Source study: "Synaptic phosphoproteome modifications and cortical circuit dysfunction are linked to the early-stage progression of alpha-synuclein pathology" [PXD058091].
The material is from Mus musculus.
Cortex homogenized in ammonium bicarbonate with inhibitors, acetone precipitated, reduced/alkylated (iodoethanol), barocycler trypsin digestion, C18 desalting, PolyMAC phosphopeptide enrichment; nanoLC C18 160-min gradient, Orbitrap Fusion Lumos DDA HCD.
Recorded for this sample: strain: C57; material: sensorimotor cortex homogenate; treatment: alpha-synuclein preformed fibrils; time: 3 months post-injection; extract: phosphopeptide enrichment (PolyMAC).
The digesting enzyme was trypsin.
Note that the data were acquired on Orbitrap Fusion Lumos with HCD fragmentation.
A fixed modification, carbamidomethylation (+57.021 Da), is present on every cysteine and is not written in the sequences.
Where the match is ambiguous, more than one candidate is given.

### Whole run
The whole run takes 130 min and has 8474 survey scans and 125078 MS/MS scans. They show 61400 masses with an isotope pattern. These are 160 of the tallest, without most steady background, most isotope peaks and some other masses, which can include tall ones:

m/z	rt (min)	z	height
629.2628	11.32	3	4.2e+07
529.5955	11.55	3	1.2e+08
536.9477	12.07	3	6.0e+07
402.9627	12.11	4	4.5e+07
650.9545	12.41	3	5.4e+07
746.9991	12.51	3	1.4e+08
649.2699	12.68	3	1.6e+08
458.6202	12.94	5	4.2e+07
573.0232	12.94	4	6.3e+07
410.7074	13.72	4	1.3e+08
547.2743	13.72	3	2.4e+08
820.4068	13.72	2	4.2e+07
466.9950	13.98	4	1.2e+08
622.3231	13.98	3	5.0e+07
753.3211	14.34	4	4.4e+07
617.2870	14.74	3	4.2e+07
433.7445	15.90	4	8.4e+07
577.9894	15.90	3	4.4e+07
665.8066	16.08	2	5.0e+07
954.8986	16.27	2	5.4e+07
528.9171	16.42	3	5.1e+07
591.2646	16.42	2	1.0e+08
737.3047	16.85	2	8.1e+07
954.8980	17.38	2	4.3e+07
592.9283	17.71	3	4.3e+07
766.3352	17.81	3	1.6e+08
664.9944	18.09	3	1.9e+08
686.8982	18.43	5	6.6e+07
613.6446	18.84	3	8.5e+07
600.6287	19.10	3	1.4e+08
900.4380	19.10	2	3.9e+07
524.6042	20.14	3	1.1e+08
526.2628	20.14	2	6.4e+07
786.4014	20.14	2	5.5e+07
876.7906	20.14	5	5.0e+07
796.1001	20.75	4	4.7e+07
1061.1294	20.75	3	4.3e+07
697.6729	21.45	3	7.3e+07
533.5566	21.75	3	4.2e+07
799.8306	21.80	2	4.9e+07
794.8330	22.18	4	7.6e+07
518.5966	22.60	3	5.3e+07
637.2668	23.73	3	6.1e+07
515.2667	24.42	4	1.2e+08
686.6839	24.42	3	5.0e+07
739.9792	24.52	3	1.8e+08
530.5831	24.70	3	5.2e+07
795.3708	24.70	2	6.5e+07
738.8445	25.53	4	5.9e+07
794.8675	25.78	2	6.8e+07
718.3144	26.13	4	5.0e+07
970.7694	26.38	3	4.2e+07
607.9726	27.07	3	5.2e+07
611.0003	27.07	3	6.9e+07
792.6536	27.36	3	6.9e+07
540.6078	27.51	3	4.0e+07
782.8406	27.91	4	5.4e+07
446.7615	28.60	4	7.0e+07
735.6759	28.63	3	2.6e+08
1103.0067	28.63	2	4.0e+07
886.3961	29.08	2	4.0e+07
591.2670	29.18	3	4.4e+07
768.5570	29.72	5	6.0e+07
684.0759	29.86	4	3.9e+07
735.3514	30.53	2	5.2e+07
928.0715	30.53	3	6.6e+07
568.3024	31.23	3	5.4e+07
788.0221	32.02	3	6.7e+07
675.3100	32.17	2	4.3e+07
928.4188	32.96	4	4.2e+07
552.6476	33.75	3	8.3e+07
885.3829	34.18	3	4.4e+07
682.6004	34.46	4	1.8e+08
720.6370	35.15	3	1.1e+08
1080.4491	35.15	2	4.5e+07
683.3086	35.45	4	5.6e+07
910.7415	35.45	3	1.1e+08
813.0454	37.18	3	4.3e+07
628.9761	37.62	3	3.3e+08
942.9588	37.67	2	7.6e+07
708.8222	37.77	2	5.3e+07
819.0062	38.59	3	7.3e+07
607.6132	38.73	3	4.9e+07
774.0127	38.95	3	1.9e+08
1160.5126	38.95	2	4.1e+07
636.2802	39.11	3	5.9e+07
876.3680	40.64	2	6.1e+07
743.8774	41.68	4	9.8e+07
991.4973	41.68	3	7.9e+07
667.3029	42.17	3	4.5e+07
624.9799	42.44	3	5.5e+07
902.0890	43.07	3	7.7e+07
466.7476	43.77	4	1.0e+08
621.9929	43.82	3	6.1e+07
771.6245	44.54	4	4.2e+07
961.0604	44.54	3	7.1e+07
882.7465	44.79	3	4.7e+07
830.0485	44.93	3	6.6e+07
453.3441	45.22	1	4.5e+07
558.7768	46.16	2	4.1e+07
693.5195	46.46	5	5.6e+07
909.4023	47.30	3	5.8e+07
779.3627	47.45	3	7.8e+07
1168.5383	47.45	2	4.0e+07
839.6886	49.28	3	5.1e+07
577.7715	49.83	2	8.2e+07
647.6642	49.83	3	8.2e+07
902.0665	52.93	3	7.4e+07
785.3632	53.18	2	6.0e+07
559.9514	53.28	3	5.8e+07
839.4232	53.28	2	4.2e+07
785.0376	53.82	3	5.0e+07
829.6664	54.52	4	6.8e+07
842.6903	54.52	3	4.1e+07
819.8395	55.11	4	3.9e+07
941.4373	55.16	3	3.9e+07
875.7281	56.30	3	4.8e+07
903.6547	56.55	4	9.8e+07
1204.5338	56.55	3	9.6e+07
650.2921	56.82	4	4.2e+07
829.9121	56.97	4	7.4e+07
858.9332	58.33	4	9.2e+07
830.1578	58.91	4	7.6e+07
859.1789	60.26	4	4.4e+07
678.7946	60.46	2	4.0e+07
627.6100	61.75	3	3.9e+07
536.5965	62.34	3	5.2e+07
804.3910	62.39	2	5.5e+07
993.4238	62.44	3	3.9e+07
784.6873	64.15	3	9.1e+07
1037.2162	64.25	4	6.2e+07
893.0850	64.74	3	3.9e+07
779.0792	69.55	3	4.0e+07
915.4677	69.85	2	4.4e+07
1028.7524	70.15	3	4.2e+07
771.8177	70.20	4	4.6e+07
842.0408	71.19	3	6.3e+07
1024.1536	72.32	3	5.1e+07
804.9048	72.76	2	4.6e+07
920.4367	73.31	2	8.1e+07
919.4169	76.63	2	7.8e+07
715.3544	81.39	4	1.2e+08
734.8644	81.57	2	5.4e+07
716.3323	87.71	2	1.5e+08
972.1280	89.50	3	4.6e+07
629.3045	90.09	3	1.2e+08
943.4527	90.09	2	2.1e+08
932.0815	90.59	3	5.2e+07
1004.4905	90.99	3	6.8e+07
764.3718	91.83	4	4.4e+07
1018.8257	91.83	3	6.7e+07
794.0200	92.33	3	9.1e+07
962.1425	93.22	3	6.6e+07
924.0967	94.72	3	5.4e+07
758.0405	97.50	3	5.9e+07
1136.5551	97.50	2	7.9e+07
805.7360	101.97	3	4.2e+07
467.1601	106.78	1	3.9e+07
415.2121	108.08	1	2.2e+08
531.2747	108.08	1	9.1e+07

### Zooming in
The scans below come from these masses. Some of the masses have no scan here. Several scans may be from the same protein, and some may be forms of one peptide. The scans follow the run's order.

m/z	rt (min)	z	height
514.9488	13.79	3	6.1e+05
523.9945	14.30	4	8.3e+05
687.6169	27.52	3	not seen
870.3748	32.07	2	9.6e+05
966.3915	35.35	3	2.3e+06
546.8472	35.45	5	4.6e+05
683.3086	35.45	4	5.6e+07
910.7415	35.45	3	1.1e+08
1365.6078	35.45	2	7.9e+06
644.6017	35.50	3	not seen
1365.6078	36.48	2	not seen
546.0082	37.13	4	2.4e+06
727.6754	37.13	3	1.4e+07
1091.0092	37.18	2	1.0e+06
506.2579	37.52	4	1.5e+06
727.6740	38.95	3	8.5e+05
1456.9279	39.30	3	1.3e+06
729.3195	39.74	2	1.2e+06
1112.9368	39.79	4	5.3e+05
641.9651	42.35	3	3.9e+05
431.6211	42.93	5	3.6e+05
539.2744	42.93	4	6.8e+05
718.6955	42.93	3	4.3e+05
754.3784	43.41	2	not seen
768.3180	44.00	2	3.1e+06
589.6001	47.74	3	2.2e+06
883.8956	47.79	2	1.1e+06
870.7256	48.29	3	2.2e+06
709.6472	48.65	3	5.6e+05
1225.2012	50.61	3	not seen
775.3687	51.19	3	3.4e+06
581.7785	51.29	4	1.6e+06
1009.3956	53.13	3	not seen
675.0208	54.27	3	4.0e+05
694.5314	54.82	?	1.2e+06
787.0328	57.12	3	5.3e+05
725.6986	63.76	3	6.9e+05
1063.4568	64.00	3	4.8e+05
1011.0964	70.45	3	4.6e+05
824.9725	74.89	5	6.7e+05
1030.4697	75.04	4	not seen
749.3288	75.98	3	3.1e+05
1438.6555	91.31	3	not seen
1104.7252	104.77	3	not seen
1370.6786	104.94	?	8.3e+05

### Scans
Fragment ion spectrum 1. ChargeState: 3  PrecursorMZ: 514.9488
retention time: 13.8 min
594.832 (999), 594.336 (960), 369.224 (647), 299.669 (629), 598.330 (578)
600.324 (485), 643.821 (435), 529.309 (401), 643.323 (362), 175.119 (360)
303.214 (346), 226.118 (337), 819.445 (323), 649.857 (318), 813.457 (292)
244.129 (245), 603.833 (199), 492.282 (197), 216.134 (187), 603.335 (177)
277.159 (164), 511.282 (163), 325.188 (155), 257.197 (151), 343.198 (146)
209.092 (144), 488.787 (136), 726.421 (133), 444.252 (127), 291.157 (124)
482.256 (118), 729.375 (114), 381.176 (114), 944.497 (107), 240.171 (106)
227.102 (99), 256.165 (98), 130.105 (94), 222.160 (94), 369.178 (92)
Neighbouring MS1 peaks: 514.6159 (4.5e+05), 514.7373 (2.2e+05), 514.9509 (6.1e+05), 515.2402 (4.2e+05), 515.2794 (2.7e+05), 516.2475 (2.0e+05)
Candidates, best first: no reliable match

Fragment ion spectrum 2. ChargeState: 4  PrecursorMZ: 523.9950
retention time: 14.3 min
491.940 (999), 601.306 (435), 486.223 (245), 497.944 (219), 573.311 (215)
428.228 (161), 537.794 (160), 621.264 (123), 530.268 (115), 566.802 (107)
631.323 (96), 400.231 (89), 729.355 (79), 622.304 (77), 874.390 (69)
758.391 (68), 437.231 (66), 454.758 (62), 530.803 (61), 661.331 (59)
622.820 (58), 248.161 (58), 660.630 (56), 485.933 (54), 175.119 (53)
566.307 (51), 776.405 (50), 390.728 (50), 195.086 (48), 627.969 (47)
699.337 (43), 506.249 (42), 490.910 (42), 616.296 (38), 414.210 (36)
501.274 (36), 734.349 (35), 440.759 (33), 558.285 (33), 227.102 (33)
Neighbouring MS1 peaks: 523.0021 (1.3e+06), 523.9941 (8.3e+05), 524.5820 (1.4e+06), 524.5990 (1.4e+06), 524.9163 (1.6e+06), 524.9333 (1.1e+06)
Candidates, best first:
1. IGHDS(+79.97)ELENQEKKQETK - fairly high, 90%
Fragment annotation:
m/z 248.16: y2
m/z 437.23: y7-NH3^2+
m/z 501.27: y8-NH3^2+
m/z 558.29: y9-NH3^2+
m/z 566.80: y9^2+
m/z 621.26: b6-H3PO4
m/z 622.82: y10-NH3^2+
m/z 631.32: y10^2+
m/z 660.63: y16^3+
m/z 734.35: b7-H3PO4

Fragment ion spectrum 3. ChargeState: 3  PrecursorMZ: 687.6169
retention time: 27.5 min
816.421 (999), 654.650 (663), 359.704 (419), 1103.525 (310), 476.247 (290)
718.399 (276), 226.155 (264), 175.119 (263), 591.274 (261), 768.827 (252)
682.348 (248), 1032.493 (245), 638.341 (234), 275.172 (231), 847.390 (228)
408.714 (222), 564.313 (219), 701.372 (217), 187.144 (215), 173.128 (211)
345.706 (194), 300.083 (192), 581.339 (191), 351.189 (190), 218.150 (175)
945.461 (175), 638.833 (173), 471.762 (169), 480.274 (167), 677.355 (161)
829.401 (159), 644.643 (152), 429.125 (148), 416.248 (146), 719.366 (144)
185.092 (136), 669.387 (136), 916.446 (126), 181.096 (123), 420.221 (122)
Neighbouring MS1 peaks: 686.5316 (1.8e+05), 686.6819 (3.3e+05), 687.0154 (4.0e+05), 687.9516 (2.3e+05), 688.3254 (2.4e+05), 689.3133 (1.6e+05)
Candidates, best first:
1. EPTVYS(+79.97)DDEEPKDETAR - medium, 80%
2. EPT(+79.97)VYSDDEEPKDETAR - very low, 5%
3. none of these - very low, 15%
Fragment annotation for the first candidate:
m/z 175.12: y1
m/z 408.71: y7^2+
m/z 476.25: y4
m/z 591.27: y5
m/z 719.37: y6
m/z 768.83: y13-H3PO4^2+
m/z 816.42: y7
m/z 945.46: y8

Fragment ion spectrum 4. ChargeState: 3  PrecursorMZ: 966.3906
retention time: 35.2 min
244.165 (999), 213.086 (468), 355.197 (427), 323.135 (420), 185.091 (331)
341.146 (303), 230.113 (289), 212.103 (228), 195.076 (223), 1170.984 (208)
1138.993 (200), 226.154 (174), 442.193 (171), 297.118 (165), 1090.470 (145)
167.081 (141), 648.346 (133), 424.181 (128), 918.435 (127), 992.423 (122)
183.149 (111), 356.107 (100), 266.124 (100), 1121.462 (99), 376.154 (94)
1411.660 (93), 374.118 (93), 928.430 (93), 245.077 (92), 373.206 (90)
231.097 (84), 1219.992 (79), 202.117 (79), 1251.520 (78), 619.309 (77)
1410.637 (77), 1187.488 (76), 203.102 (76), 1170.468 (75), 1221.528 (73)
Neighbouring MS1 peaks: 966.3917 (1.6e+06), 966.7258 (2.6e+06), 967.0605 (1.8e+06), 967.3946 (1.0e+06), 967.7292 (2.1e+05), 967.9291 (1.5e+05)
Candidates, best first:
1. ETQT(+79.97)PLATHQSEEDEEDEEM(+15.99)VEPK - low, 50%
2. ETQTPLATHQS(+79.97)EEDEEDEEM(+15.99)VEPK - very low, 20%
3. ETQTPLAT(+79.97)HQSEEDEEDEEM(+15.99)VEPK - very low, 15%
4. none of these - very low, 15%
Fragment annotation for the first candidate:
m/z 202.12: TQ-CO internal
m/z 203.10: a2
m/z 212.10: TQ-H2O internal
m/z 213.09: b2-H2O
m/z 226.15: y2-H2O
m/z 230.11: TQ internal
m/z 231.10: b2
m/z 244.17: y2
m/z 245.08: ED internal
m/z 266.12: HQ internal
m/z 341.15: b3-H2O
m/z 355.20: y3-H2O
m/z 356.11: EED-H2O internal
m/z 373.21: y3
m/z 374.12: EED internal
m/z 376.15: EM(+15.99)V internal
m/z 442.19: b4-H3PO4
m/z 619.31: y5
m/z 648.35: PLATHQ internal
m/z 992.42: y8
m/z 1121.46: y9
m/z 1170.47: b10-NH3
m/z 1170.98: y20-NH3^2+

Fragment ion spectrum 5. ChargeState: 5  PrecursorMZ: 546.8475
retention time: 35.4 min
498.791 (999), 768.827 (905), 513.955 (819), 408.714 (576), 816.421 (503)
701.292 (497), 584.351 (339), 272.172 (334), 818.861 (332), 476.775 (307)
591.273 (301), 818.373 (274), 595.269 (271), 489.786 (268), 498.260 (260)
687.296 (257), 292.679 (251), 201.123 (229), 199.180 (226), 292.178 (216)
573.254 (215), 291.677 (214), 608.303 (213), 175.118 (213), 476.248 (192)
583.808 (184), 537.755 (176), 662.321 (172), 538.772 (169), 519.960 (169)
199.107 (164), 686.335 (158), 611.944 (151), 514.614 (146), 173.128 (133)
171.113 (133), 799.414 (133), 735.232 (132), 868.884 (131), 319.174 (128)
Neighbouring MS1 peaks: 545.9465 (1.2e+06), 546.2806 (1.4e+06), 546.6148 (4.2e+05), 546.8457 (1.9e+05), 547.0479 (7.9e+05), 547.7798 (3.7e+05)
Candidates, best first:
1. LLKEGEEPTVYS(+79.97)DDEEPKDETAR - high, 98%
Fragment annotation:
m/z 175.12: y1
m/z 199.18: a2
m/z 408.71: y7^2+
m/z 476.25: y4
m/z 537.76: y9^2+
m/z 591.27: y5
m/z 595.27: y10^2+
m/z 687.30: y12-H3PO4^2+
m/z 768.83: y13-H3PO4^2+
m/z 799.41: b7
m/z 816.42: y7
m/z 868.88: y15-H3PO4^2+

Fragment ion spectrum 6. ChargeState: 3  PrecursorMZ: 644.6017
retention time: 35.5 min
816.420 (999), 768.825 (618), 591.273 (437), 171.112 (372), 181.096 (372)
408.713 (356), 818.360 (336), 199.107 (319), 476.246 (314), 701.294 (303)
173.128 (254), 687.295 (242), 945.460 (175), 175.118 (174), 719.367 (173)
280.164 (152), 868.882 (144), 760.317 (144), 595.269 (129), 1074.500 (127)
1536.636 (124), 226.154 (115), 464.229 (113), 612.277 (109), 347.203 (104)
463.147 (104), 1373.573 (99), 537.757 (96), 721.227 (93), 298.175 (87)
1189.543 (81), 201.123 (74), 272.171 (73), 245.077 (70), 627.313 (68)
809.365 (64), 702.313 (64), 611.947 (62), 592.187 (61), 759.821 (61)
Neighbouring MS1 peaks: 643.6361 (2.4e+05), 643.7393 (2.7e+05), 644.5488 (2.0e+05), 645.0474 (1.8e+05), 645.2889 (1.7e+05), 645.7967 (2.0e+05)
Relative to scan 5, this peptide measures about 798.42 Da lighter. The peaks in common include that scan's y1, y4, y5, y7, y7^2+, y9^2+ and y10^2+.
Candidates, best first:
1. PTVYS(+79.97)DDEEPKDETAR - high, 99%
Fragment annotation:
m/z 171.11: a2
m/z 173.13: TV-CO internal
m/z 175.12: y1
m/z 181.10: b2-H2O
m/z 199.11: b2
m/z 201.12: TV internal
m/z 226.15: PK internal
m/z 245.08: DE internal
m/z 280.16: b3-H2O
m/z 298.18: b3
m/z 347.20: y3
m/z 408.71: y7^2+
m/z 464.23: y8-H2O^2+
m/z 476.25: y4
m/z 537.76: y9^2+
m/z 591.27: y5
m/z 595.27: y10^2+
m/z 611.95: prec-H3PO4^3+
m/z 612.28: prec-H3PO4^3+ isotope
m/z 687.30: y12-H3PO4^2+
m/z 719.37: y6
m/z 760.32: b7-H3PO4
m/z 768.83: y13-H3PO4^2+
m/z 816.42: y7
m/z 818.36: y14-H3PO4^2+
m/z 868.88: y15-H3PO4^2+
m/z 945.46: y8
m/z 1074.50: y9
m/z 1373.57: y12-H3PO4
m/z 1536.64: y13-H3PO4

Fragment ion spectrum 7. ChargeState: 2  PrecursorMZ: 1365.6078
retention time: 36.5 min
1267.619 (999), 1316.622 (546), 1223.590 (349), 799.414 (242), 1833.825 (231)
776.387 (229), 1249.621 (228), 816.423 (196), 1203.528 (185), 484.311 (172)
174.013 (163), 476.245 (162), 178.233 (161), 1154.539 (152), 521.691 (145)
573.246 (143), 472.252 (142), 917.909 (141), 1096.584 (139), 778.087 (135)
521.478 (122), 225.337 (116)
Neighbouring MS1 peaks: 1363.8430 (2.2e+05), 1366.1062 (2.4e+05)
The same neutral mass as scan 5, in a different charge state. The peaks in common include scan 5's b7, y4 and y7.
Candidates, best first:
1. LLKEGEEPTVYS(+79.97)DDEEPKDETAR - fairly high, 85%
2. none of these - very low, 15%
Fragment annotation:
m/z 476.25: y4
m/z 484.31: b4
m/z 799.41: b7
m/z 816.42: y7
m/z 1096.58: b10
m/z 1203.53: y21-H3PO4^2+
m/z 1316.62: prec-H3PO4^2+

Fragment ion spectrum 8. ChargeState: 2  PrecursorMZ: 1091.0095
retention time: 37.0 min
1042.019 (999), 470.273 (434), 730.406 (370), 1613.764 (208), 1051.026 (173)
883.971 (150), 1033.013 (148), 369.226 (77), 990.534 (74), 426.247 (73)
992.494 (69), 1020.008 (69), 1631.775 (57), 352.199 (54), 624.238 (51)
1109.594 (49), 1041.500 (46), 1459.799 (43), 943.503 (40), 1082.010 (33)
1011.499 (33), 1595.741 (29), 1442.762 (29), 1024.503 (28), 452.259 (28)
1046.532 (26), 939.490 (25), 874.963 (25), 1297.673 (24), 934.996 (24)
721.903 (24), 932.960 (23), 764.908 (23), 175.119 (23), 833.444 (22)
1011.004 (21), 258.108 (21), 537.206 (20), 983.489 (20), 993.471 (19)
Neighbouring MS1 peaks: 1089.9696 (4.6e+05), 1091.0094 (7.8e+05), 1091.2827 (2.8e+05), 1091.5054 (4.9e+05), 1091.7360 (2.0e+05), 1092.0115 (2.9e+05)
Candidates, best first:
1. SGGDTHS(+79.97)PPRGLGPSIDTPPR - fairly high, 90%
Fragment annotation:
m/z 175.12: y1
m/z 352.20: y3-NH3
m/z 369.23: y3
m/z 452.26: y4-H2O
m/z 470.27: y4
m/z 537.21: b6-H2O
m/z 624.24: b7-H3PO4
m/z 730.41: y14^2+
m/z 833.44: y16-H3PO4^2+
m/z 883.97: y17-H3PO4^2+
m/z 932.96: y17^2+
m/z 939.49: y9
m/z 1042.02: prec-H3PO4^2+
m/z 1082.01: prec-H2O^2+
m/z 1109.59: y11
m/z 1459.80: y14
m/z 1613.76: b17-H3PO4

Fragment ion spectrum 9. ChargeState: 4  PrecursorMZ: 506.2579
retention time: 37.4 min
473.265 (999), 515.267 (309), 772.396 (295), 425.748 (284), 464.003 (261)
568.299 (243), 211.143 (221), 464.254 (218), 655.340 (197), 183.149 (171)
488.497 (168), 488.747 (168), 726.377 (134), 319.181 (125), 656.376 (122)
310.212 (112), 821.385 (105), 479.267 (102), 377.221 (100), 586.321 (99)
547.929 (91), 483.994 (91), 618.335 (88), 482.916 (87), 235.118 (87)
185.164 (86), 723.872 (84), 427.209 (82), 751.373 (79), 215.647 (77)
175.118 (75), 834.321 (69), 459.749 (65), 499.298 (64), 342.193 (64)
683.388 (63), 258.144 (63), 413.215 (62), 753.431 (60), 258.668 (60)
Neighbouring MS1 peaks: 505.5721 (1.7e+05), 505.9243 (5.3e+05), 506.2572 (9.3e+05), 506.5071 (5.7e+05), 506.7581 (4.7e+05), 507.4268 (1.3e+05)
Candidates, best first:
1. APLVPHS(+79.97)GSIEKAEIHEK - low, 45%
2. APLVPHSGS(+79.97)IEKAEIHEK - low, 45%
Fragment annotation for the first candidate:
m/z 258.14: y2-H2O
m/z 413.22: y3
m/z 488.50: y17^4+
m/z 488.75: y17^4+ isotope
m/z 547.93: y14^3+
m/z 655.34: y5
m/z 723.87: y13-H3PO4^2+
m/z 726.38: y6
m/z 772.40: y14-H3PO4^2+
m/z 821.39: y14^2+

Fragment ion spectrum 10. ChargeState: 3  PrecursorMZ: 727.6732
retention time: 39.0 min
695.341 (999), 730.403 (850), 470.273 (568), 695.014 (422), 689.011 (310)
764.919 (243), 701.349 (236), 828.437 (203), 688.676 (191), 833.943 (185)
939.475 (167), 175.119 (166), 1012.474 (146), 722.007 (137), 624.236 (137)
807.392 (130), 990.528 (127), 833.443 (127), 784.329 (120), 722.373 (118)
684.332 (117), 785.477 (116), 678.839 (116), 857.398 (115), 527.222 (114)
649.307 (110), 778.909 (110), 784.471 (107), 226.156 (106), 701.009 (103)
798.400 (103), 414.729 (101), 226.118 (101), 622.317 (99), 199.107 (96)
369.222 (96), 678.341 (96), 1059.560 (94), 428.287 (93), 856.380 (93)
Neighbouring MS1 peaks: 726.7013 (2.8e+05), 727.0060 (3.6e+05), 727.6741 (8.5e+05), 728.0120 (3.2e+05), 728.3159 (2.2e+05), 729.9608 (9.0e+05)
Same neutral mass as scan 8, at another charge, but 2 min later. The peaks in common include that scan's y1, y3, y4, y9 and y14^2+.
Candidates, best first:
1. SGGDTHS(+79.97)PPRGLGPSIDTPPR - fairly high, 90%
Fragment annotation:
m/z 175.12: y1
m/z 199.11: TP internal
m/z 369.22: y3
m/z 470.27: y4
m/z 624.24: b7-H3PO4
m/z 695.01: prec-H3PO4^3+
m/z 722.01: prec-NH3^3+
m/z 730.40: y14^2+
m/z 764.92: y15-H3PO4^2+
m/z 807.39: b17-H3PO4^2+
m/z 833.44: y16-H3PO4^2+
m/z 833.94: y16-H3PO4^2+ isotope
m/z 856.38: b17^2+
m/z 939.48: y9

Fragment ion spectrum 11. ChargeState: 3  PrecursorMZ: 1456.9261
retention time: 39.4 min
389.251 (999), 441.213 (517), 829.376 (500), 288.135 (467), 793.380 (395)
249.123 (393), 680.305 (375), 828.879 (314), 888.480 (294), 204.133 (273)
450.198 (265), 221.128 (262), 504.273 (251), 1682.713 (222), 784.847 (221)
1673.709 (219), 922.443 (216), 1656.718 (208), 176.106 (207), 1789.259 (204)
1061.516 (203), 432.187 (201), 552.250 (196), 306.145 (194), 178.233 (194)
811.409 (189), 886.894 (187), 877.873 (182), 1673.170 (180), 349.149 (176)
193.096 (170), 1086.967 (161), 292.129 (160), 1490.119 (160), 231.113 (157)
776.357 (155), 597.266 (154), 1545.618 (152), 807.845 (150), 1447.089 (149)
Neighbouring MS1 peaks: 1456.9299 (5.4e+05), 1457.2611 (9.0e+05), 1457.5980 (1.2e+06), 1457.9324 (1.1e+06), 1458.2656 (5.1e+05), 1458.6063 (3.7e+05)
Candidates, best first:
1. FTGYQTIQQQSSSETEGEGGNTADAS(+79.97)S(+79.97)EEEGDRVEDGKGK - very low, 25%
2. FTGYQTIQQQS(+79.97)SSETEGEGGNTADASS(+79.97)EEEGDRVEDGKGK - very low, 5%
3. FTGYQTIQQQSSS(+79.97)ETEGEGGNTADASS(+79.97)EEEGDRVEDGKGK - very low, 5%
4. FTGYQTIQQQSS(+79.97)SETEGEGGNTADASS(+79.97)EEEGDRVEDGKGK - very low, 5%
5. none of these - low, 60%
Fragment annotation for the first candidate:
m/z 204.13: y2
m/z 221.13: a2
m/z 231.11: b2-H2O
m/z 249.12: b2
m/z 288.14: b3-H2O
m/z 292.13: YQ internal
m/z 306.15: b3
m/z 349.15: GYQ internal
m/z 389.25: y4
m/z 450.20: TGYQ internal
m/z 504.27: y5
m/z 597.27: b5
m/z 680.31: b6-H2O
m/z 793.38: b7-H2O
m/z 807.85: y14^2+
m/z 811.41: b7
m/z 877.87: y16-H3PO4^2+
m/z 888.48: y8
m/z 922.44: b8-NH3

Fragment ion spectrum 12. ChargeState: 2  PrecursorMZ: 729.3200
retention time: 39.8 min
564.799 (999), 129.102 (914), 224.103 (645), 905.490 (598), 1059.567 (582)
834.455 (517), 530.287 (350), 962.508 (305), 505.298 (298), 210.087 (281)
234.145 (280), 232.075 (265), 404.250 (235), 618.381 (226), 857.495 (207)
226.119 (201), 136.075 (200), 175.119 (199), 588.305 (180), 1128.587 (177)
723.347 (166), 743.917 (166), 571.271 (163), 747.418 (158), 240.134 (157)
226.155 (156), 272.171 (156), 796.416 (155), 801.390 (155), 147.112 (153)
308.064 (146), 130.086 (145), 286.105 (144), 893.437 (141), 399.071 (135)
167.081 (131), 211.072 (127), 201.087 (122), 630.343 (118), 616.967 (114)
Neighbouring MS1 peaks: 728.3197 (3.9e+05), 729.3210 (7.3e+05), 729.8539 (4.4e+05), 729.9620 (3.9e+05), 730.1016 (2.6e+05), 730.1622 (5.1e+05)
Candidates, best first:
1. ACS(+79.97)PGASEITGLSK - high, 99%
Fragment annotation:
m/z 129.10: y1-H2O
m/z 130.09: y1-NH3
m/z 147.11: y1
m/z 226.12: PGA internal
m/z 232.08: b2
m/z 234.15: y2
m/z 399.07: b3
m/z 404.25: y4
m/z 505.30: y5
m/z 530.29: y11^2+
m/z 564.80: y12-H3PO4^2+
m/z 618.38: y6
m/z 747.42: y7
m/z 834.46: y8
m/z 905.49: y9
m/z 962.51: y10
m/z 1059.57: y11
m/z 1128.59: y12-H3PO4

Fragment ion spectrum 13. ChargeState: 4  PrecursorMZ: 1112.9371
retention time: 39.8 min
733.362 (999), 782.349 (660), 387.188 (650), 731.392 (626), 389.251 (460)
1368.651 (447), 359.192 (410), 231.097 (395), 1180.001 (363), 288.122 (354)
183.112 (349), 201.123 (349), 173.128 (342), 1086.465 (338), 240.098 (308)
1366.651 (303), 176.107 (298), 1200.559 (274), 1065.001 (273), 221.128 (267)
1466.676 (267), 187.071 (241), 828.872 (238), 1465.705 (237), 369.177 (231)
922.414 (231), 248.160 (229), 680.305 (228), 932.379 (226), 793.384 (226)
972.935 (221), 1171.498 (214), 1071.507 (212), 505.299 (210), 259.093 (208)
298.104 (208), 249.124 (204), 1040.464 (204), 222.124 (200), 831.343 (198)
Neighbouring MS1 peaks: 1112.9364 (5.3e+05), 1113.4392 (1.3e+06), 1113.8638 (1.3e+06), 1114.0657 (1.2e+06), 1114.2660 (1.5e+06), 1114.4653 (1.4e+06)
Candidates, best first: unidentified

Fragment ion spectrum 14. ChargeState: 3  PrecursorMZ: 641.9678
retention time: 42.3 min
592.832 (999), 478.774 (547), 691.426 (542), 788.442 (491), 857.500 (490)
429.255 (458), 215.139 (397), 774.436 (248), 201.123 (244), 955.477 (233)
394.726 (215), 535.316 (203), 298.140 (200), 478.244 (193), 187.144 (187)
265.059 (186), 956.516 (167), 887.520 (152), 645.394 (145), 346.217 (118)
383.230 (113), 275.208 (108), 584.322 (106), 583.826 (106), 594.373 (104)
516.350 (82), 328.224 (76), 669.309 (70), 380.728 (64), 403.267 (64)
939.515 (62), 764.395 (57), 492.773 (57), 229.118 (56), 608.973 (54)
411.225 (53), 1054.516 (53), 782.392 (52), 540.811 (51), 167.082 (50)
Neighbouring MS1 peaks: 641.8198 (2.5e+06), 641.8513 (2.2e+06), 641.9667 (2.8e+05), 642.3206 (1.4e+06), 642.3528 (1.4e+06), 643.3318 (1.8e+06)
Candidates, best first:
1. RMATFGS(+79.97)AGSINYPDKK isolated at M+1 - very low, 10%
2. RMATFGSAGS(+79.97)INYPDKK isolated at M+1 - very low, 10%
3. RMAT(+79.97)FGSAGSINYPDKK isolated at M+1 - very low, 5%
4. T(+79.97)RGQFNAFSYHFRGR - very low, 5%
5. none of these - medium, 70%
Fragment annotation for the first candidate:
m/z 275.21: y2
m/z 608.97: prec-H3PO4^3+
m/z 764.40: y6

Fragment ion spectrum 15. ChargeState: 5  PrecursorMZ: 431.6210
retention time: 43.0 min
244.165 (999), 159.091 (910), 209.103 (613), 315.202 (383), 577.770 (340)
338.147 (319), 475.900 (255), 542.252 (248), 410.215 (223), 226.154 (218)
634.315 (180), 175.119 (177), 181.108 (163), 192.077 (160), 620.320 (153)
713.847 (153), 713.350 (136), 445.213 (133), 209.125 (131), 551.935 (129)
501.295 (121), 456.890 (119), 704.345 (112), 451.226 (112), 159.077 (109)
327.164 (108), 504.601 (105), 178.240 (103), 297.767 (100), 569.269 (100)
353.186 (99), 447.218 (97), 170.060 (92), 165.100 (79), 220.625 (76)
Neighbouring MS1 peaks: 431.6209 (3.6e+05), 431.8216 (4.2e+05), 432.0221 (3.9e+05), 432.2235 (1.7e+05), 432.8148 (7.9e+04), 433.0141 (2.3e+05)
Candidates, best first:
1. AHELKEHN(+0.98)GHITGIDWAPK - fairly high, 90%
Fragment annotation:
m/z 159.08: TG internal
m/z 159.09: imm(W)
m/z 181.11: a2
m/z 209.10: b2
m/z 226.15: y2-H2O
m/z 244.17: y2
m/z 315.20: y3
m/z 338.15: b3
m/z 451.23: b4
m/z 456.89: b12^3+
m/z 475.90: b13^3+
m/z 551.94: b15^3+
m/z 577.77: b10^2+
m/z 634.32: b11^2+
m/z 704.35: b13-H2O^2+
m/z 713.35: b13^2+
m/z 713.85: b13^2+ isotope

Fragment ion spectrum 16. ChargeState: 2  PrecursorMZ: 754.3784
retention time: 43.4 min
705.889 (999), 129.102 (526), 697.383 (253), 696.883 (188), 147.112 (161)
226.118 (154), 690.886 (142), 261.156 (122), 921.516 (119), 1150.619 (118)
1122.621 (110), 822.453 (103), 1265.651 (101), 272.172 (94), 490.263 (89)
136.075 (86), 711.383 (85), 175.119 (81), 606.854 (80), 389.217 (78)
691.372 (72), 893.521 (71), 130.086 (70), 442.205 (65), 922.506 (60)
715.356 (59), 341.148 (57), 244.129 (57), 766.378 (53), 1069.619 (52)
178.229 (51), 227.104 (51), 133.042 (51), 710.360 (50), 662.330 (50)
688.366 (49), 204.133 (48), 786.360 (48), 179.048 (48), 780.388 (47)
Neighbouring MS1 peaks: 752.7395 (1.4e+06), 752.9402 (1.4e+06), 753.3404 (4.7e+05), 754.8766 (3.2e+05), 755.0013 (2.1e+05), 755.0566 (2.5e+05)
Candidates, best first: unidentified

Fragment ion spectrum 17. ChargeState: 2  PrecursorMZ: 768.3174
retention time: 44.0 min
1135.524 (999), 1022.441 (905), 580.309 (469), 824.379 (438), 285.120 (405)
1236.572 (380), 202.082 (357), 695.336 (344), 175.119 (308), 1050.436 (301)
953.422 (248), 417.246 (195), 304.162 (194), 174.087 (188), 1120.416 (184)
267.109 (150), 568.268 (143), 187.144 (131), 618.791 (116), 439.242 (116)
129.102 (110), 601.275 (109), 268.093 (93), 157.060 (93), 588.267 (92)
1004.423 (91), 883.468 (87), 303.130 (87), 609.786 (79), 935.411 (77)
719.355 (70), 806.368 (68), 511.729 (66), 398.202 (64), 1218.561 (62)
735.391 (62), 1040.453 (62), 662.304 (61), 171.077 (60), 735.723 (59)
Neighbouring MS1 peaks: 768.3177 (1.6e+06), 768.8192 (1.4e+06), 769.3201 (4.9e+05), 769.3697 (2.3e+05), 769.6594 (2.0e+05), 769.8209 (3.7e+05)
Candidates, best first:
1. NSTLS(+79.97)EEDYIER - high, 99%
Fragment annotation:
m/z 174.09: a2
m/z 175.12: y1
m/z 202.08: b2
m/z 285.12: b3-H2O
m/z 303.13: b3
m/z 304.16: y2
m/z 398.20: b4-H2O
m/z 417.25: y3
m/z 511.73: y8-H3PO4^2+
m/z 568.27: y9-H3PO4^2+
m/z 580.31: y4
m/z 618.79: y10-H3PO4^2+
m/z 662.30: y11-H3PO4^2+
m/z 695.34: y5
m/z 806.37: y6-H2O
m/z 824.38: y6
m/z 935.41: y7-H2O
m/z 953.42: y7
m/z 1022.44: y8-H3PO4
m/z 1120.42: y8
m/z 1135.52: y9-H3PO4
m/z 1236.57: y10-H3PO4

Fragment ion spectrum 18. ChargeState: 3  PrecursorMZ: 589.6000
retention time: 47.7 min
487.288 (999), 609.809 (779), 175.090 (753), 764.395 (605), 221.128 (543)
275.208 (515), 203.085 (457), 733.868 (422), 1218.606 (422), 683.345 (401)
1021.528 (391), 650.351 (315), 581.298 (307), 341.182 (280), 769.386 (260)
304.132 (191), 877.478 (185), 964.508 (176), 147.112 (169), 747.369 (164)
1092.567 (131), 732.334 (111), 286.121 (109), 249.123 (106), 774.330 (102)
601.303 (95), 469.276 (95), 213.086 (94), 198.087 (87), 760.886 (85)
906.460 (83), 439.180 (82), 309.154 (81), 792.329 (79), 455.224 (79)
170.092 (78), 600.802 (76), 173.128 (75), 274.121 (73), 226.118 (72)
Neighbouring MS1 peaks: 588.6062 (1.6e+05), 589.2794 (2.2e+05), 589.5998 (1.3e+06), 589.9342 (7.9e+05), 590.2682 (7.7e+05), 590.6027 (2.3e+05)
Candidates, best first:
1. MATFGS(+79.97)AGSINYPDKK - high, 99%
Fragment annotation:
m/z 147.11: y1
m/z 175.09: a2
m/z 203.09: b2
m/z 213.09: PD internal
m/z 221.13: TF-CO internal
m/z 249.12: TF internal
m/z 275.21: y2
m/z 286.12: b3-H2O
m/z 304.13: b3
m/z 341.18: PDK internal
m/z 469.28: y4-H2O
m/z 487.29: y4
m/z 581.30: y11-H3PO4^2+
m/z 609.81: y12-H3PO4^2+
m/z 650.35: y5
m/z 683.35: y13-H3PO4^2+
m/z 732.33: y13^2+
m/z 733.87: y14-H3PO4^2+
m/z 747.37: y6-NH3
m/z 764.40: y6
m/z 769.39: y15-H3PO4^2+
m/z 792.33: b9-H3PO4
m/z 877.48: y7
m/z 964.51: y8
m/z 1021.53: y9
m/z 1092.57: y10
m/z 1218.61: y12-H3PO4

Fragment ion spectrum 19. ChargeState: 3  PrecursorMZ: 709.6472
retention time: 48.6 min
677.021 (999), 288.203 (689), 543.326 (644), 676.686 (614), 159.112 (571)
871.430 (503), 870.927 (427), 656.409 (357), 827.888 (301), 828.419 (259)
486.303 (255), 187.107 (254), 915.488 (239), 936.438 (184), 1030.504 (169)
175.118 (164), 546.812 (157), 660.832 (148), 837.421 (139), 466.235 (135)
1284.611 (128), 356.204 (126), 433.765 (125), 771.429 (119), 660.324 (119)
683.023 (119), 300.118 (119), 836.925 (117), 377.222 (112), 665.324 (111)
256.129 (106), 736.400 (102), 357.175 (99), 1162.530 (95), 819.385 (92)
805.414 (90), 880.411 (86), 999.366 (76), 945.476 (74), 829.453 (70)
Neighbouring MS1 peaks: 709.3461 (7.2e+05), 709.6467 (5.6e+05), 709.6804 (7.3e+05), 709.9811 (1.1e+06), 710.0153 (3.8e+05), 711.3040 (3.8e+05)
Candidates, best first:
1. SVSTPSDAGS(+79.97)QDSGDLGPLTR - medium, 70%
2. SVSTPS(+79.97)DAGSQDSGDLGPLTR - very low, 15%
3. SVST(+79.97)PSDAGSQDSGDLGPLTR - very low, 5%
Fragment annotation for the first candidate:
m/z 159.11: a2
m/z 175.12: y1
m/z 187.11: b2
m/z 256.13: b3-H2O
m/z 300.12: PSD internal
m/z 357.18: b4-H2O
m/z 486.30: y4
m/z 543.33: y5
m/z 656.41: y6
m/z 771.43: y7
m/z 827.89: y17-H3PO4^2+
m/z 915.49: y9
m/z 1030.50: y10
m/z 1284.61: y13-H3PO4

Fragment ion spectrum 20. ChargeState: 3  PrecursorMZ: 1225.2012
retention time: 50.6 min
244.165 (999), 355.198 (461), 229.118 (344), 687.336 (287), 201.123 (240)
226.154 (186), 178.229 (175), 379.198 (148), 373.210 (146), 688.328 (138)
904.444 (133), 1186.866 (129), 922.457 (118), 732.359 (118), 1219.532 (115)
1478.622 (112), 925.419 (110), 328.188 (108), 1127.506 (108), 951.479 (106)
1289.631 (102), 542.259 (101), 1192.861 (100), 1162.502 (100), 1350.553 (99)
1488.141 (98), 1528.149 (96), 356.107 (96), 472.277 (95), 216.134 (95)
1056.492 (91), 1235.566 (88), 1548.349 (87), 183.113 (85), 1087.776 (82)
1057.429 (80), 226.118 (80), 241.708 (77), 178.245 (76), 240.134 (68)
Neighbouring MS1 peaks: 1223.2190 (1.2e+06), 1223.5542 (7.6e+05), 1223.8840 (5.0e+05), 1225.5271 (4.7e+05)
Candidates, best first:
1. EVVSYSKETQTPLATHQS(+79.97)EEDEEDEEMVEPK - low, 55%
2. EVVSYSKETQTPLAT(+79.97)HQSEEDEEDEEMVEPK - very low, 30%
3. none of these - very low, 15%
Fragment annotation for the first candidate:
m/z 201.12: a2
m/z 216.13: SK internal
m/z 226.15: y2-H2O
m/z 229.12: b2
m/z 244.17: y2
m/z 328.19: b3
m/z 355.20: y3-H2O
m/z 373.21: y3
m/z 379.20: YSK internal
m/z 472.28: y4
m/z 732.36: y6
m/z 904.44: b8-H2O
m/z 922.46: b8
m/z 1057.43: y18-H3PO4^2+
m/z 1162.50: y20-H3PO4^2+
m/z 1219.53: prec-NH3^3+
m/z 1235.57: b11-NH3

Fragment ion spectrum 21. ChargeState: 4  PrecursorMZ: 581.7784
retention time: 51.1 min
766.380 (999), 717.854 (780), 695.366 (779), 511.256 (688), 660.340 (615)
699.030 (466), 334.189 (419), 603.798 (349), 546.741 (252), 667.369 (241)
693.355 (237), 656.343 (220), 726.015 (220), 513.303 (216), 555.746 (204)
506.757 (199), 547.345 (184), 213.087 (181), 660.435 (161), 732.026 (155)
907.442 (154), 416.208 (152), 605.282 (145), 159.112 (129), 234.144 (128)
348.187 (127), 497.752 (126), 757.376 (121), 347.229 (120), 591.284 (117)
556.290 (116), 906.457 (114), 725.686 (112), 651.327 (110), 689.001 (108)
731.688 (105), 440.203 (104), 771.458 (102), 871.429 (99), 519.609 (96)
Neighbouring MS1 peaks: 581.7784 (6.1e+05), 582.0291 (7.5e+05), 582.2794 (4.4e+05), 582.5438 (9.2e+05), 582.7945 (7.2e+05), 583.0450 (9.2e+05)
Candidates, best first:
1. MQRPS(+79.97)LPDLSRPNTASGTGMK - fairly high, 90%
Fragment annotation:
m/z 213.09: PD internal
m/z 348.19: b6-H3PO4^2+
m/z 416.21: b3
m/z 511.26: y15^3+
m/z 603.80: y12^2+
m/z 660.34: y13^2+
m/z 689.00: y19^3+
m/z 695.37: b6-H3PO4
m/z 717.85: y14^2+
m/z 731.69: y20^3+
m/z 732.03: y20^3+ isotope
m/z 757.38: y15-H2O^2+
m/z 766.38: y15^2+
m/z 907.44: b8-H3PO4

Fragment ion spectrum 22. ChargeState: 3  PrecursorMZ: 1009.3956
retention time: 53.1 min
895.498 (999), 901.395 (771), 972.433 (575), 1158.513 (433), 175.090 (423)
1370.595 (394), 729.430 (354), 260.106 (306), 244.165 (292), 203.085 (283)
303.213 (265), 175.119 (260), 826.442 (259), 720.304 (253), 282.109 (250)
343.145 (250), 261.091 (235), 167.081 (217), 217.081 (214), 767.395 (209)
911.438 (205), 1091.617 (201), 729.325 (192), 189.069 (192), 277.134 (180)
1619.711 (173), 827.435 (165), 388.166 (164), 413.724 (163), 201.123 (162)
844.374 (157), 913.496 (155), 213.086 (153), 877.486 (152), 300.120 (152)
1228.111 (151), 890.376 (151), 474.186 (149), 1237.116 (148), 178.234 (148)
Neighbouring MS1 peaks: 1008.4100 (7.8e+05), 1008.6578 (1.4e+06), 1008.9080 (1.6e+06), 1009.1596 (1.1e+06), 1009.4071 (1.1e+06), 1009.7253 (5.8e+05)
Candidates, best first:
1. MGAQQDDGNDVCPTS(+79.97)PDWAGDMTQGHR - fairly high, 85%
2. none of these - very low, 15%
Fragment annotation:
m/z 175.12: y1
m/z 189.07: b2
m/z 260.11: b3
m/z 388.17: b4
m/z 720.30: y13-H3PO4^2+
m/z 844.37: y7
m/z 901.40: y8
m/z 972.43: y9
m/z 1158.51: y10
m/z 1370.60: y12

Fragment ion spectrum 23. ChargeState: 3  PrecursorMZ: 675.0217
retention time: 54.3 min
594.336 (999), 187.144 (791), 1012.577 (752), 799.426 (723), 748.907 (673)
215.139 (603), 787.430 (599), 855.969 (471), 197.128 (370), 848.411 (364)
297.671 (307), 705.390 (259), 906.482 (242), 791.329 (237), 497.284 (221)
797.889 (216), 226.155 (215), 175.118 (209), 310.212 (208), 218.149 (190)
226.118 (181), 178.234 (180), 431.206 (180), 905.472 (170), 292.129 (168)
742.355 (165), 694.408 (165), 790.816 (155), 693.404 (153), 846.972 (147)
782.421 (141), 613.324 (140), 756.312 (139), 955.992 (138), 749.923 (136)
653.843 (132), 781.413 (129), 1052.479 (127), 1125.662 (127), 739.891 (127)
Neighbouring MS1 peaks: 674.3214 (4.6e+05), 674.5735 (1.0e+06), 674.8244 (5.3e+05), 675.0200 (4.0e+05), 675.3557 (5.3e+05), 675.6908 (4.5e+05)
Candidates, best first:
1. LTLTSS(+79.97)QSLPKPSSQGLAK - medium, 70%
2. LTLTSSQS(+79.97)LPKPSSQGLAK - very low, 25%
Fragment annotation for the first candidate:
m/z 187.14: a2
m/z 197.13: b2-H2O
m/z 215.14: b2
m/z 218.15: y2
m/z 226.16: PK internal
m/z 310.21: b3-H2O
m/z 705.39: b14-H3PO4^2+
m/z 748.91: y15-H3PO4^2+
m/z 787.43: y8
m/z 797.89: y15^2+
m/z 799.43: y16-H3PO4^2+
m/z 848.41: y16^2+
m/z 855.97: y17-H3PO4^2+
m/z 1012.58: y10
m/z 1125.66: y11

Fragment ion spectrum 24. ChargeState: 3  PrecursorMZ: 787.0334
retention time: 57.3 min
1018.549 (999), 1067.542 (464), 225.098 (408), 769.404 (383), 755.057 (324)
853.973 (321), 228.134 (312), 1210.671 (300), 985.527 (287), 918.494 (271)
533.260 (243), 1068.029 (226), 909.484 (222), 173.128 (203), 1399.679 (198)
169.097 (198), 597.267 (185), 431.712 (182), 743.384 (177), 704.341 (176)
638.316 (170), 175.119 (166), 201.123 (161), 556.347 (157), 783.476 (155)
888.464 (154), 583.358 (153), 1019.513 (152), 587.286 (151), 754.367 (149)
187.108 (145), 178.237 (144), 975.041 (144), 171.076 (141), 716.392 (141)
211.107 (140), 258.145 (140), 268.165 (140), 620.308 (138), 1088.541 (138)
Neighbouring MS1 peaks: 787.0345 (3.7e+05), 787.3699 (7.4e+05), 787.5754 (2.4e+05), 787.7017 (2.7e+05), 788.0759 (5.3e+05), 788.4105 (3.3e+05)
Candidates, best first:
1. HSSLGDHKS(+79.97)LEAEALAEDIEK - fairly high, 85%
2. none of these - very low, 15%
Fragment annotation:
m/z 225.10: b2
m/z 258.15: y2-H2O
m/z 431.71: b8^2+
m/z 587.29: b11-H3PO4^2+
m/z 597.27: b6
m/z 704.34: y6
m/z 754.37: prec-H3PO4^3+
m/z 888.46: y8
m/z 1088.54: y10
m/z 1399.68: y13-H3PO4

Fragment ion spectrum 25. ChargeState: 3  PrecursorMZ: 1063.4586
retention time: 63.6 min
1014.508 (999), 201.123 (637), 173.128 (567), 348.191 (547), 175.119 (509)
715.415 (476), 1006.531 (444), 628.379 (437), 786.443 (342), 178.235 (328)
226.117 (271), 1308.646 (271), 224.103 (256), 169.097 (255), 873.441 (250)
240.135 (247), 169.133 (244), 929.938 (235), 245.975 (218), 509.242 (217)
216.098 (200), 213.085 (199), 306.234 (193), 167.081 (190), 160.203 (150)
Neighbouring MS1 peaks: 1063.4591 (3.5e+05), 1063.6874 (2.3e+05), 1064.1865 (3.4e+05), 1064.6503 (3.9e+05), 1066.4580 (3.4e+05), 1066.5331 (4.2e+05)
Candidates, best first:
1. SLFLEQS(+79.97)SAGQYTN(+0.98)SDEEDGYASPEVKR - very low, 25%
2. SLFLEQSSAGQYTNS(+79.97)DEEDGYASPEVKR isolated at M+1 - very low, 15%
3. SLFLEQSS(+79.97)AGQYTNSDEEDGYASPEVKR isolated at M+1 - very low, 15%
4. SLFLEQS(+79.97)SAGQYTNSDEEDGYASPEVKR isolated at M+1 - very low, 10%
5. none of these - very low, 35%
Fragment annotation for the first candidate:
m/z 173.13: a2
m/z 175.12: y1
m/z 201.12: b2
m/z 216.10: SAG internal
m/z 348.19: b3
m/z 628.38: y5
m/z 715.42: y6
m/z 786.44: y7
m/z 1006.53: y9

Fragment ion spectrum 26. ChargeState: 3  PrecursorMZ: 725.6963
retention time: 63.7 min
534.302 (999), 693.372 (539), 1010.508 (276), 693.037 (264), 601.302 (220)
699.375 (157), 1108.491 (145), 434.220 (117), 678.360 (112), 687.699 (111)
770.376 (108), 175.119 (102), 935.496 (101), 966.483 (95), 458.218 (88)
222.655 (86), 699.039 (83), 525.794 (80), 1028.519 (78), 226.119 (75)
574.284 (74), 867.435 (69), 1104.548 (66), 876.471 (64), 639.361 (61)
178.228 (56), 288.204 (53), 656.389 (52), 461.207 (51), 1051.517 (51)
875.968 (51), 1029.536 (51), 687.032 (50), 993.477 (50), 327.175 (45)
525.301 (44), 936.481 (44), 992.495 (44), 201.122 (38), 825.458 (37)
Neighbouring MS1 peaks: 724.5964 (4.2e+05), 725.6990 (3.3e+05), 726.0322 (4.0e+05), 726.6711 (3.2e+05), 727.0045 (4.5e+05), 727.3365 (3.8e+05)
Candidates, best first:
1. RTS(+79.97)MPLLNDPQSVPDRLR - medium, 75%
2. RT(+79.97)SMPLLNDPQSVPDRLR - very low, 15%
Fragment annotation for the first candidate:
m/z 175.12: y1
m/z 222.66: y3^2+
m/z 226.12: PQ internal
m/z 288.20: y2
m/z 327.18: b3-H3PO4
m/z 458.22: b4-H3PO4
m/z 525.30: y9-H2O^2+
m/z 525.79: y9-NH3^2+
m/z 534.30: y9^2+
m/z 639.36: y5-NH3
m/z 656.39: y5
m/z 693.04: prec-H3PO4^3+
m/z 693.37: prec-H3PO4^3+ isotope
m/z 825.46: y7-NH3
m/z 875.97: y15^2+
m/z 876.47: y15^2+ isotope
m/z 993.48: b8
m/z 1010.51: b9-H3PO4
m/z 1108.49: b9

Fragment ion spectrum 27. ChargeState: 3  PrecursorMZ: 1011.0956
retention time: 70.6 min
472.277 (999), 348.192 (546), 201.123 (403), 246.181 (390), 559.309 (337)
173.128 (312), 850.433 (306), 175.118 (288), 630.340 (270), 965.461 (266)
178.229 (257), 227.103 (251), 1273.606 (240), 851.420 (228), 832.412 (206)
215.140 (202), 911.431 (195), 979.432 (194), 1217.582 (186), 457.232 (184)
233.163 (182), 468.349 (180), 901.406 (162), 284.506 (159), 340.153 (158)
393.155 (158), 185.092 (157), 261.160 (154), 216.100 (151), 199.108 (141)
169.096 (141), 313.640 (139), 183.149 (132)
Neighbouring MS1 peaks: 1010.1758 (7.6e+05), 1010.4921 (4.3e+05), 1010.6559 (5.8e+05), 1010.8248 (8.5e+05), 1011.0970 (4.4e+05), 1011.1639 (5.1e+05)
Candidates, best first:
1. SLFLEQS(+79.97)SAGQYTNSDEEDGYASPEVK - very low, 25%
2. SLFLEQSS(+79.97)AGQYTNSDEEDGYASPEVK - very low, 20%
3. SLFLEQSSAGQYTNS(+79.97)DEEDGYASPEVK - very low, 20%
4. SLFLEQSSAGQYT(+79.97)NSDEEDGYASPEVK - very low, 10%
5. none of these - very low, 25%
Fragment annotation for the first candidate:
m/z 173.13: a2
m/z 185.09: SP internal
m/z 199.11: PE-CO internal
m/z 201.12: b2
m/z 216.10: TN internal
m/z 227.10: PE internal
m/z 233.16: LF-CO internal
m/z 246.18: y2
m/z 261.16: LF internal
m/z 348.19: b3
m/z 472.28: y4
m/z 559.31: y5
m/z 630.34: y6
m/z 832.41: y8-H2O
m/z 850.43: y8
m/z 965.46: y9

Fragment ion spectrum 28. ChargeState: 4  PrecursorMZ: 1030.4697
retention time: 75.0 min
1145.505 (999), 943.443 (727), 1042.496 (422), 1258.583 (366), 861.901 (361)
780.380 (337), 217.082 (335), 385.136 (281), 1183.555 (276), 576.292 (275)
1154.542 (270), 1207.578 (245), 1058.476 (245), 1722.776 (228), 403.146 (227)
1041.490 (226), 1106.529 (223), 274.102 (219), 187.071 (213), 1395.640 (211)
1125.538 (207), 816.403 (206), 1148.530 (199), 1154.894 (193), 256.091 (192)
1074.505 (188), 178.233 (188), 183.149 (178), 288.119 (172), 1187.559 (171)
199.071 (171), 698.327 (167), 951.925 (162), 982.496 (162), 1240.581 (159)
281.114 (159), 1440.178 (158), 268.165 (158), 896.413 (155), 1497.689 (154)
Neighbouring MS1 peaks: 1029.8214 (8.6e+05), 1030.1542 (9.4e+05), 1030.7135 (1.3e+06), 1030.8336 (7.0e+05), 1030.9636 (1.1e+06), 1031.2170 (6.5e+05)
Candidates, best first:
1. ADSEASSGPLLDDKASSKNDLQS(+79.97)PTEHISDYGFGGVMGR - medium, 65%
2. ADSEASS(+79.97)GPLLDDKASSKNDLQSPTEHISDYGFGGVMGR - very low, 5%
3. ADSEASSGPLLDDKASS(+79.97)KNDLQSPTEHISDYGFGGVMGR - very low, 5%
4. ADSEASSGPLLDDKAS(+79.97)SKNDLQSPTEHISDYGFGGVMGR - very low, 5%
5. none of these - very low, 20%
Fragment annotation for the first candidate:
m/z 187.07: b2
m/z 199.07: SE-H2O internal
m/z 217.08: SE internal
m/z 256.09: b3-H2O
m/z 268.17: GPL internal
m/z 274.10: b3
m/z 288.12: SEA internal
m/z 385.14: b4-H2O
m/z 403.15: b4
m/z 576.29: y6
m/z 698.33: y13^2+
m/z 780.38: y8
m/z 861.90: y16^2+
m/z 896.41: y17-H3PO4^2+
m/z 943.44: y9
m/z 1042.50: b21-H2O^2+
m/z 1058.48: y10
m/z 1074.51: y20-H3PO4^2+
m/z 1145.51: y11
m/z 1240.58: y12-H2O
m/z 1258.58: y12
m/z 1395.64: y13
m/z 1722.78: y16

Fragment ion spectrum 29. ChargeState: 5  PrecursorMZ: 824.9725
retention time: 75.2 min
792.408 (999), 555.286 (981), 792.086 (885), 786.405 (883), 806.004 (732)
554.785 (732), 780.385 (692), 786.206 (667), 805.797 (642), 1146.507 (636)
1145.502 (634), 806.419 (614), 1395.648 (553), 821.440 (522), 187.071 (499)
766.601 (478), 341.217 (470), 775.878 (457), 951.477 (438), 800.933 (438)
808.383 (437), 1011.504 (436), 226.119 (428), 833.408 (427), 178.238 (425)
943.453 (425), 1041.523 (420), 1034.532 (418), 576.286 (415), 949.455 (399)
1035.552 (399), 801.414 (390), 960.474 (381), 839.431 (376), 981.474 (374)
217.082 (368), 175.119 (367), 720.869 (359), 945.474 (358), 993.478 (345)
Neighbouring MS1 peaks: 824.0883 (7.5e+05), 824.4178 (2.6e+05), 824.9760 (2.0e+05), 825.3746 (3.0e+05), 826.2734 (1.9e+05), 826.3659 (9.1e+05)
Candidates, best first:
1. ADSEASSGPLLDDKASSKNDLQS(+79.97)PTEHISDYGFGGVMGR isolated at M+2 - very low, 25%
2. ADSEAS(+79.97)SGPLLDDKASSKNDLQSPTEHISDYGFGGVMGR isolated at M+2 - very low, 10%
3. ADSEASS(+79.97)GPLLDDKASSKNDLQSPTEHISDYGFGGVMGR isolated at M+2 - very low, 5%
4. ADSEASSGPLLDDKASS(+79.97)KNDLQSPTEHISDYGFGGVMGR isolated at M+2 - very low, 5%
5. none of these - low, 55%
Fragment annotation for the first candidate:
m/z 175.12: y1
m/z 187.07: b2
m/z 576.29: y6
m/z 780.39: y8
m/z 943.45: y9
m/z 1145.50: y11
m/z 1146.51: y11 isotope
m/z 1395.65: y13

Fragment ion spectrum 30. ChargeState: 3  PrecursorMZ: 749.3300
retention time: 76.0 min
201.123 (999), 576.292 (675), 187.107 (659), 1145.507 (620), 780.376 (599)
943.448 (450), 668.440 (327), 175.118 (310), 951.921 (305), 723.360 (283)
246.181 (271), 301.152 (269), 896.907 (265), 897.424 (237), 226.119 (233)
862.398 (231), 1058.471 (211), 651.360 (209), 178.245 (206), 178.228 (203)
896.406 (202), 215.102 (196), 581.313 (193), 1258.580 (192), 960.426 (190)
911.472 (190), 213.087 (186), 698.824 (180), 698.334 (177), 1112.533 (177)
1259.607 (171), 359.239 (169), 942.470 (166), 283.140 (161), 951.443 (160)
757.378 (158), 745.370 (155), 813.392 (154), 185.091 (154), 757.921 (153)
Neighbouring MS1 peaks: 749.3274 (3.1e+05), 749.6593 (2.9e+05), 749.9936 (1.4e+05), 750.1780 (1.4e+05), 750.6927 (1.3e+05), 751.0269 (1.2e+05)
Candidates, best first:
1. DLQS(+79.97)PTEHISDYGFGGVMGR - fairly high, 95%
2. DLQSPT(+79.97)EHISDYGFGGVMGR - very low, 5%
Fragment annotation for the first candidate:
m/z 175.12: y1
m/z 201.12: a2
m/z 576.29: y6
m/z 698.33: y13^2+
m/z 723.36: y7
m/z 780.38: y8
m/z 896.41: y17-H3PO4^2+
m/z 896.91: y17-H3PO4^2+ isotope
m/z 943.45: y9
m/z 960.43: y18-H3PO4^2+
m/z 1058.47: y10
m/z 1145.51: y11
m/z 1258.58: y12

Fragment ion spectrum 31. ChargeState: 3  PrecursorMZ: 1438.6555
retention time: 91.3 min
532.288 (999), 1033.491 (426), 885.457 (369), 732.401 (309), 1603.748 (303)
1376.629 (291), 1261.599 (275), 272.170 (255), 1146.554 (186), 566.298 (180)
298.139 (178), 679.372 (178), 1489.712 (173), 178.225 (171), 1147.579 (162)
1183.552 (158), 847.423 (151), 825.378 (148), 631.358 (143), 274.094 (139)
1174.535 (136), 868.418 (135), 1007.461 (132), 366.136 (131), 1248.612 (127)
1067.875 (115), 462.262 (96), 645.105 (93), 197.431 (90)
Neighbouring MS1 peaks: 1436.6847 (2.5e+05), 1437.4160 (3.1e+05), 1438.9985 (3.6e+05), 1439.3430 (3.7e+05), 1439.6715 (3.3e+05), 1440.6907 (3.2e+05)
Candidates, best first:
1. DSILHLHS(+79.97)PTQVDSGITDN(+0.98)GGGTLDVNIDDIGEDTVPYPR - medium, 75%
2. DSILHLHS(+79.97)PTQVDSGITDNGGGTLDVNIDDIGEDTVPYPR isolated at M+1 - very low, 5%
3. none of these - very low, 20%
Fragment annotation for the first candidate:
m/z 272.17: y2
m/z 298.14: b3-H2O
m/z 532.29: y4
m/z 566.30: b5
m/z 631.36: y5
m/z 679.37: b6
m/z 732.40: y6
m/z 825.38: b15-H2O^2+
m/z 847.42: y7
m/z 885.46: b8-H3PO4
m/z 1007.46: b19-H3PO4^2+
m/z 1033.49: y9
m/z 1261.60: y11
m/z 1376.63: y12
m/z 1489.71: y13
m/z 1603.75: y14

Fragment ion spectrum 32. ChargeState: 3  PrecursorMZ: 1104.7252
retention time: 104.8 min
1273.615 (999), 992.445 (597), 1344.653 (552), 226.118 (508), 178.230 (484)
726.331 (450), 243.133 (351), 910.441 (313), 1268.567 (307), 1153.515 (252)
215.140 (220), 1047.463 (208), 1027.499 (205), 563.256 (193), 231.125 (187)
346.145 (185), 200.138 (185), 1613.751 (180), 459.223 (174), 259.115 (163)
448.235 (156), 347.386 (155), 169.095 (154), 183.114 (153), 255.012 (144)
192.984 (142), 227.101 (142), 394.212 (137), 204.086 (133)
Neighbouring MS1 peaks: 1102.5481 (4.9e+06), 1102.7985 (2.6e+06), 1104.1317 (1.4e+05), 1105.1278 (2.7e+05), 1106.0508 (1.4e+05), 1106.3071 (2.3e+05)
Candidates, best first: none found

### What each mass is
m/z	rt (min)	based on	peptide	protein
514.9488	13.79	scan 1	unknown	-
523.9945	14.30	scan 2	IGHDS(+79.97)ELENQEKKQETK	Dync1i1
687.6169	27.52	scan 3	EPTVYS(+79.97)DDEEPKDETAR (site uncertain)	Pgrmc1
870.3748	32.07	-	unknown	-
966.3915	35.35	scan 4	ETQT(+79.97)PLATHQSEEDEEDEEM(+15.99)VEPK (site uncertain)	Dync1i1
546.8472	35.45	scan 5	LLKEGEEPTVYS(+79.97)DDEEPKDETAR	Pgrmc1
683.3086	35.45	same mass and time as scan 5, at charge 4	LLKEGEEPTVYS(+79.97)DDEEPKDETAR	Pgrmc1
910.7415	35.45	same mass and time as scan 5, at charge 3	LLKEGEEPTVYS(+79.97)DDEEPKDETAR	Pgrmc1
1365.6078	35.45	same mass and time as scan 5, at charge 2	LLKEGEEPTVYS(+79.97)DDEEPKDETAR	Pgrmc1
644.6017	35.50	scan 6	PTVYS(+79.97)DDEEPKDETAR	Pgrmc1
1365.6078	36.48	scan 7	LLKEGEEPTVYS(+79.97)DDEEPKDETAR	Pgrmc1
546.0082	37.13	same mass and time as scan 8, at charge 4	SGGDTHS(+79.97)PPRGLGPSIDTPPR	Srgap3
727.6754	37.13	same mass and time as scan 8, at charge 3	SGGDTHS(+79.97)PPRGLGPSIDTPPR	Srgap3
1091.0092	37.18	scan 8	SGGDTHS(+79.97)PPRGLGPSIDTPPR	Srgap3
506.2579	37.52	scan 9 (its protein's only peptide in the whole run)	APLVPHS(+79.97)GSIEKAEIHEK (site uncertain)	Znf830 (rests on one peptide)
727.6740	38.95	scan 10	SGGDTHS(+79.97)PPRGLGPSIDTPPR	Srgap3
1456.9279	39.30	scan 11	FTGYQTIQQQSSSETEGEGGNTADAS(+79.97)S(+79.97)EEEGDRVEDGKGK (only a guess)	Hdgfl3, if the peptide is right
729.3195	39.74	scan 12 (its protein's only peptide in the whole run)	ACS(+79.97)PGASEITGLSK	Trex1 (rests on one peptide)
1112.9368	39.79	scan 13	unknown	-
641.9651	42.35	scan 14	RMATFGS(+79.97)AGSINYPDKK isolated at M+1 (only a guess)	Srgap3, if the peptide is right
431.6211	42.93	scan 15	AHELKEHN(+0.98)GHITGIDWAPK	Arpc1a
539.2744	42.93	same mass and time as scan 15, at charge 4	AHELKEHN(+0.98)GHITGIDWAPK	Arpc1a
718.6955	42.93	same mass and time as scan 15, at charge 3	AHELKEHN(+0.98)GHITGIDWAPK	Arpc1a
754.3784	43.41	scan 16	unknown	-
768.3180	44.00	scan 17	NSTLS(+79.97)EEDYIER	Bnip3
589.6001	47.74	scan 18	MATFGS(+79.97)AGSINYPDKK	Srgap3
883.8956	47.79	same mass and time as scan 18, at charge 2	MATFGS(+79.97)AGSINYPDKK	Srgap3
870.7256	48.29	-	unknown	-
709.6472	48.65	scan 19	SVSTPSDAGS(+79.97)QDSGDLGPLTR (site uncertain)	Dync1i1
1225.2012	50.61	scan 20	EVVSYSKETQTPLATHQS(+79.97)EEDEEDEEMVEPK (site uncertain)	Dync1i1
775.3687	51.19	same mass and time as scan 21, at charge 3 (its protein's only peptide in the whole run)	MQRPS(+79.97)LPDLSRPNTASGTGMK	Wipf2 (rests on one peptide)
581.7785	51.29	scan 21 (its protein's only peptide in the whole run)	MQRPS(+79.97)LPDLSRPNTASGTGMK	Wipf2 (rests on one peptide)
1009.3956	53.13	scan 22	MGAQQDDGNDVCPTS(+79.97)PDWAGDMTQGHR	Arhgef17
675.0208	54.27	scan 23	LTLTSS(+79.97)QSLPKPSSQGLAK (site uncertain)	Hycc1
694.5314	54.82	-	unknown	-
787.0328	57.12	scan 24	HSSLGDHKS(+79.97)LEAEALAEDIEK	Srgap3
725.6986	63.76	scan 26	RTS(+79.97)MPLLNDPQSVPDRLR (site uncertain)	Dgki
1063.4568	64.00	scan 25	SLFLEQS(+79.97)SAGQYTN(+0.98)SDEEDGYASPEVKR (only a guess)	Rimbp2, if the peptide is right
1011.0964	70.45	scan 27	SLFLEQS(+79.97)SAGQYTNSDEEDGYASPEVK (only a guess)	Rimbp2, if the peptide is right
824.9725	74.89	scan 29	ADSEASSGPLLDDKASSKNDLQS(+79.97)PTEHISDYGFGGVMGR isolated at M+2 (only a guess)	Srgap3, if the peptide is right
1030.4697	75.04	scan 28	ADSEASSGPLLDDKASSKNDLQS(+79.97)PTEHISDYGFGGVMGR (site uncertain)	Srgap3
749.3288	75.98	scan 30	DLQS(+79.97)PTEHISDYGFGGVMGR (site uncertain)	Srgap3
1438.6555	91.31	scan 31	DSILHLHS(+79.97)PTQVDSGITDN(+0.98)GGGTLDVNIDDIGEDTVPYPR (uncertain)	Rimbp2, if the peptide is right
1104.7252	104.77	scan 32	unknown	-
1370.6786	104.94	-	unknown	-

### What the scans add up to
- Scans 2, 4, 19 and 20: 4 peptides of Cytoplasmic dynein 1 intermediate chain 1 (Dync1i1, O88485). These scans cover residues 85-105 and 145-192 of its 628 residues.
- Scans 3, 5, 6 and 7: 3 peptides of Membrane-associated progesterone receptor component 1 (Pgrmc1, O55022). These scans cover residues 170-192 of its 195 residues.
- Scans 8, 10, 18, 24, 28 and 30: 5 peptides of SLIT-ROBO Rho GTPase-activating protein 3 (Srgap3, Q812A2). These scans cover residues 815-853, 868-888, 914-929 and 946-966 of its 1099 residues. Scans 14 and 29 may belong here too.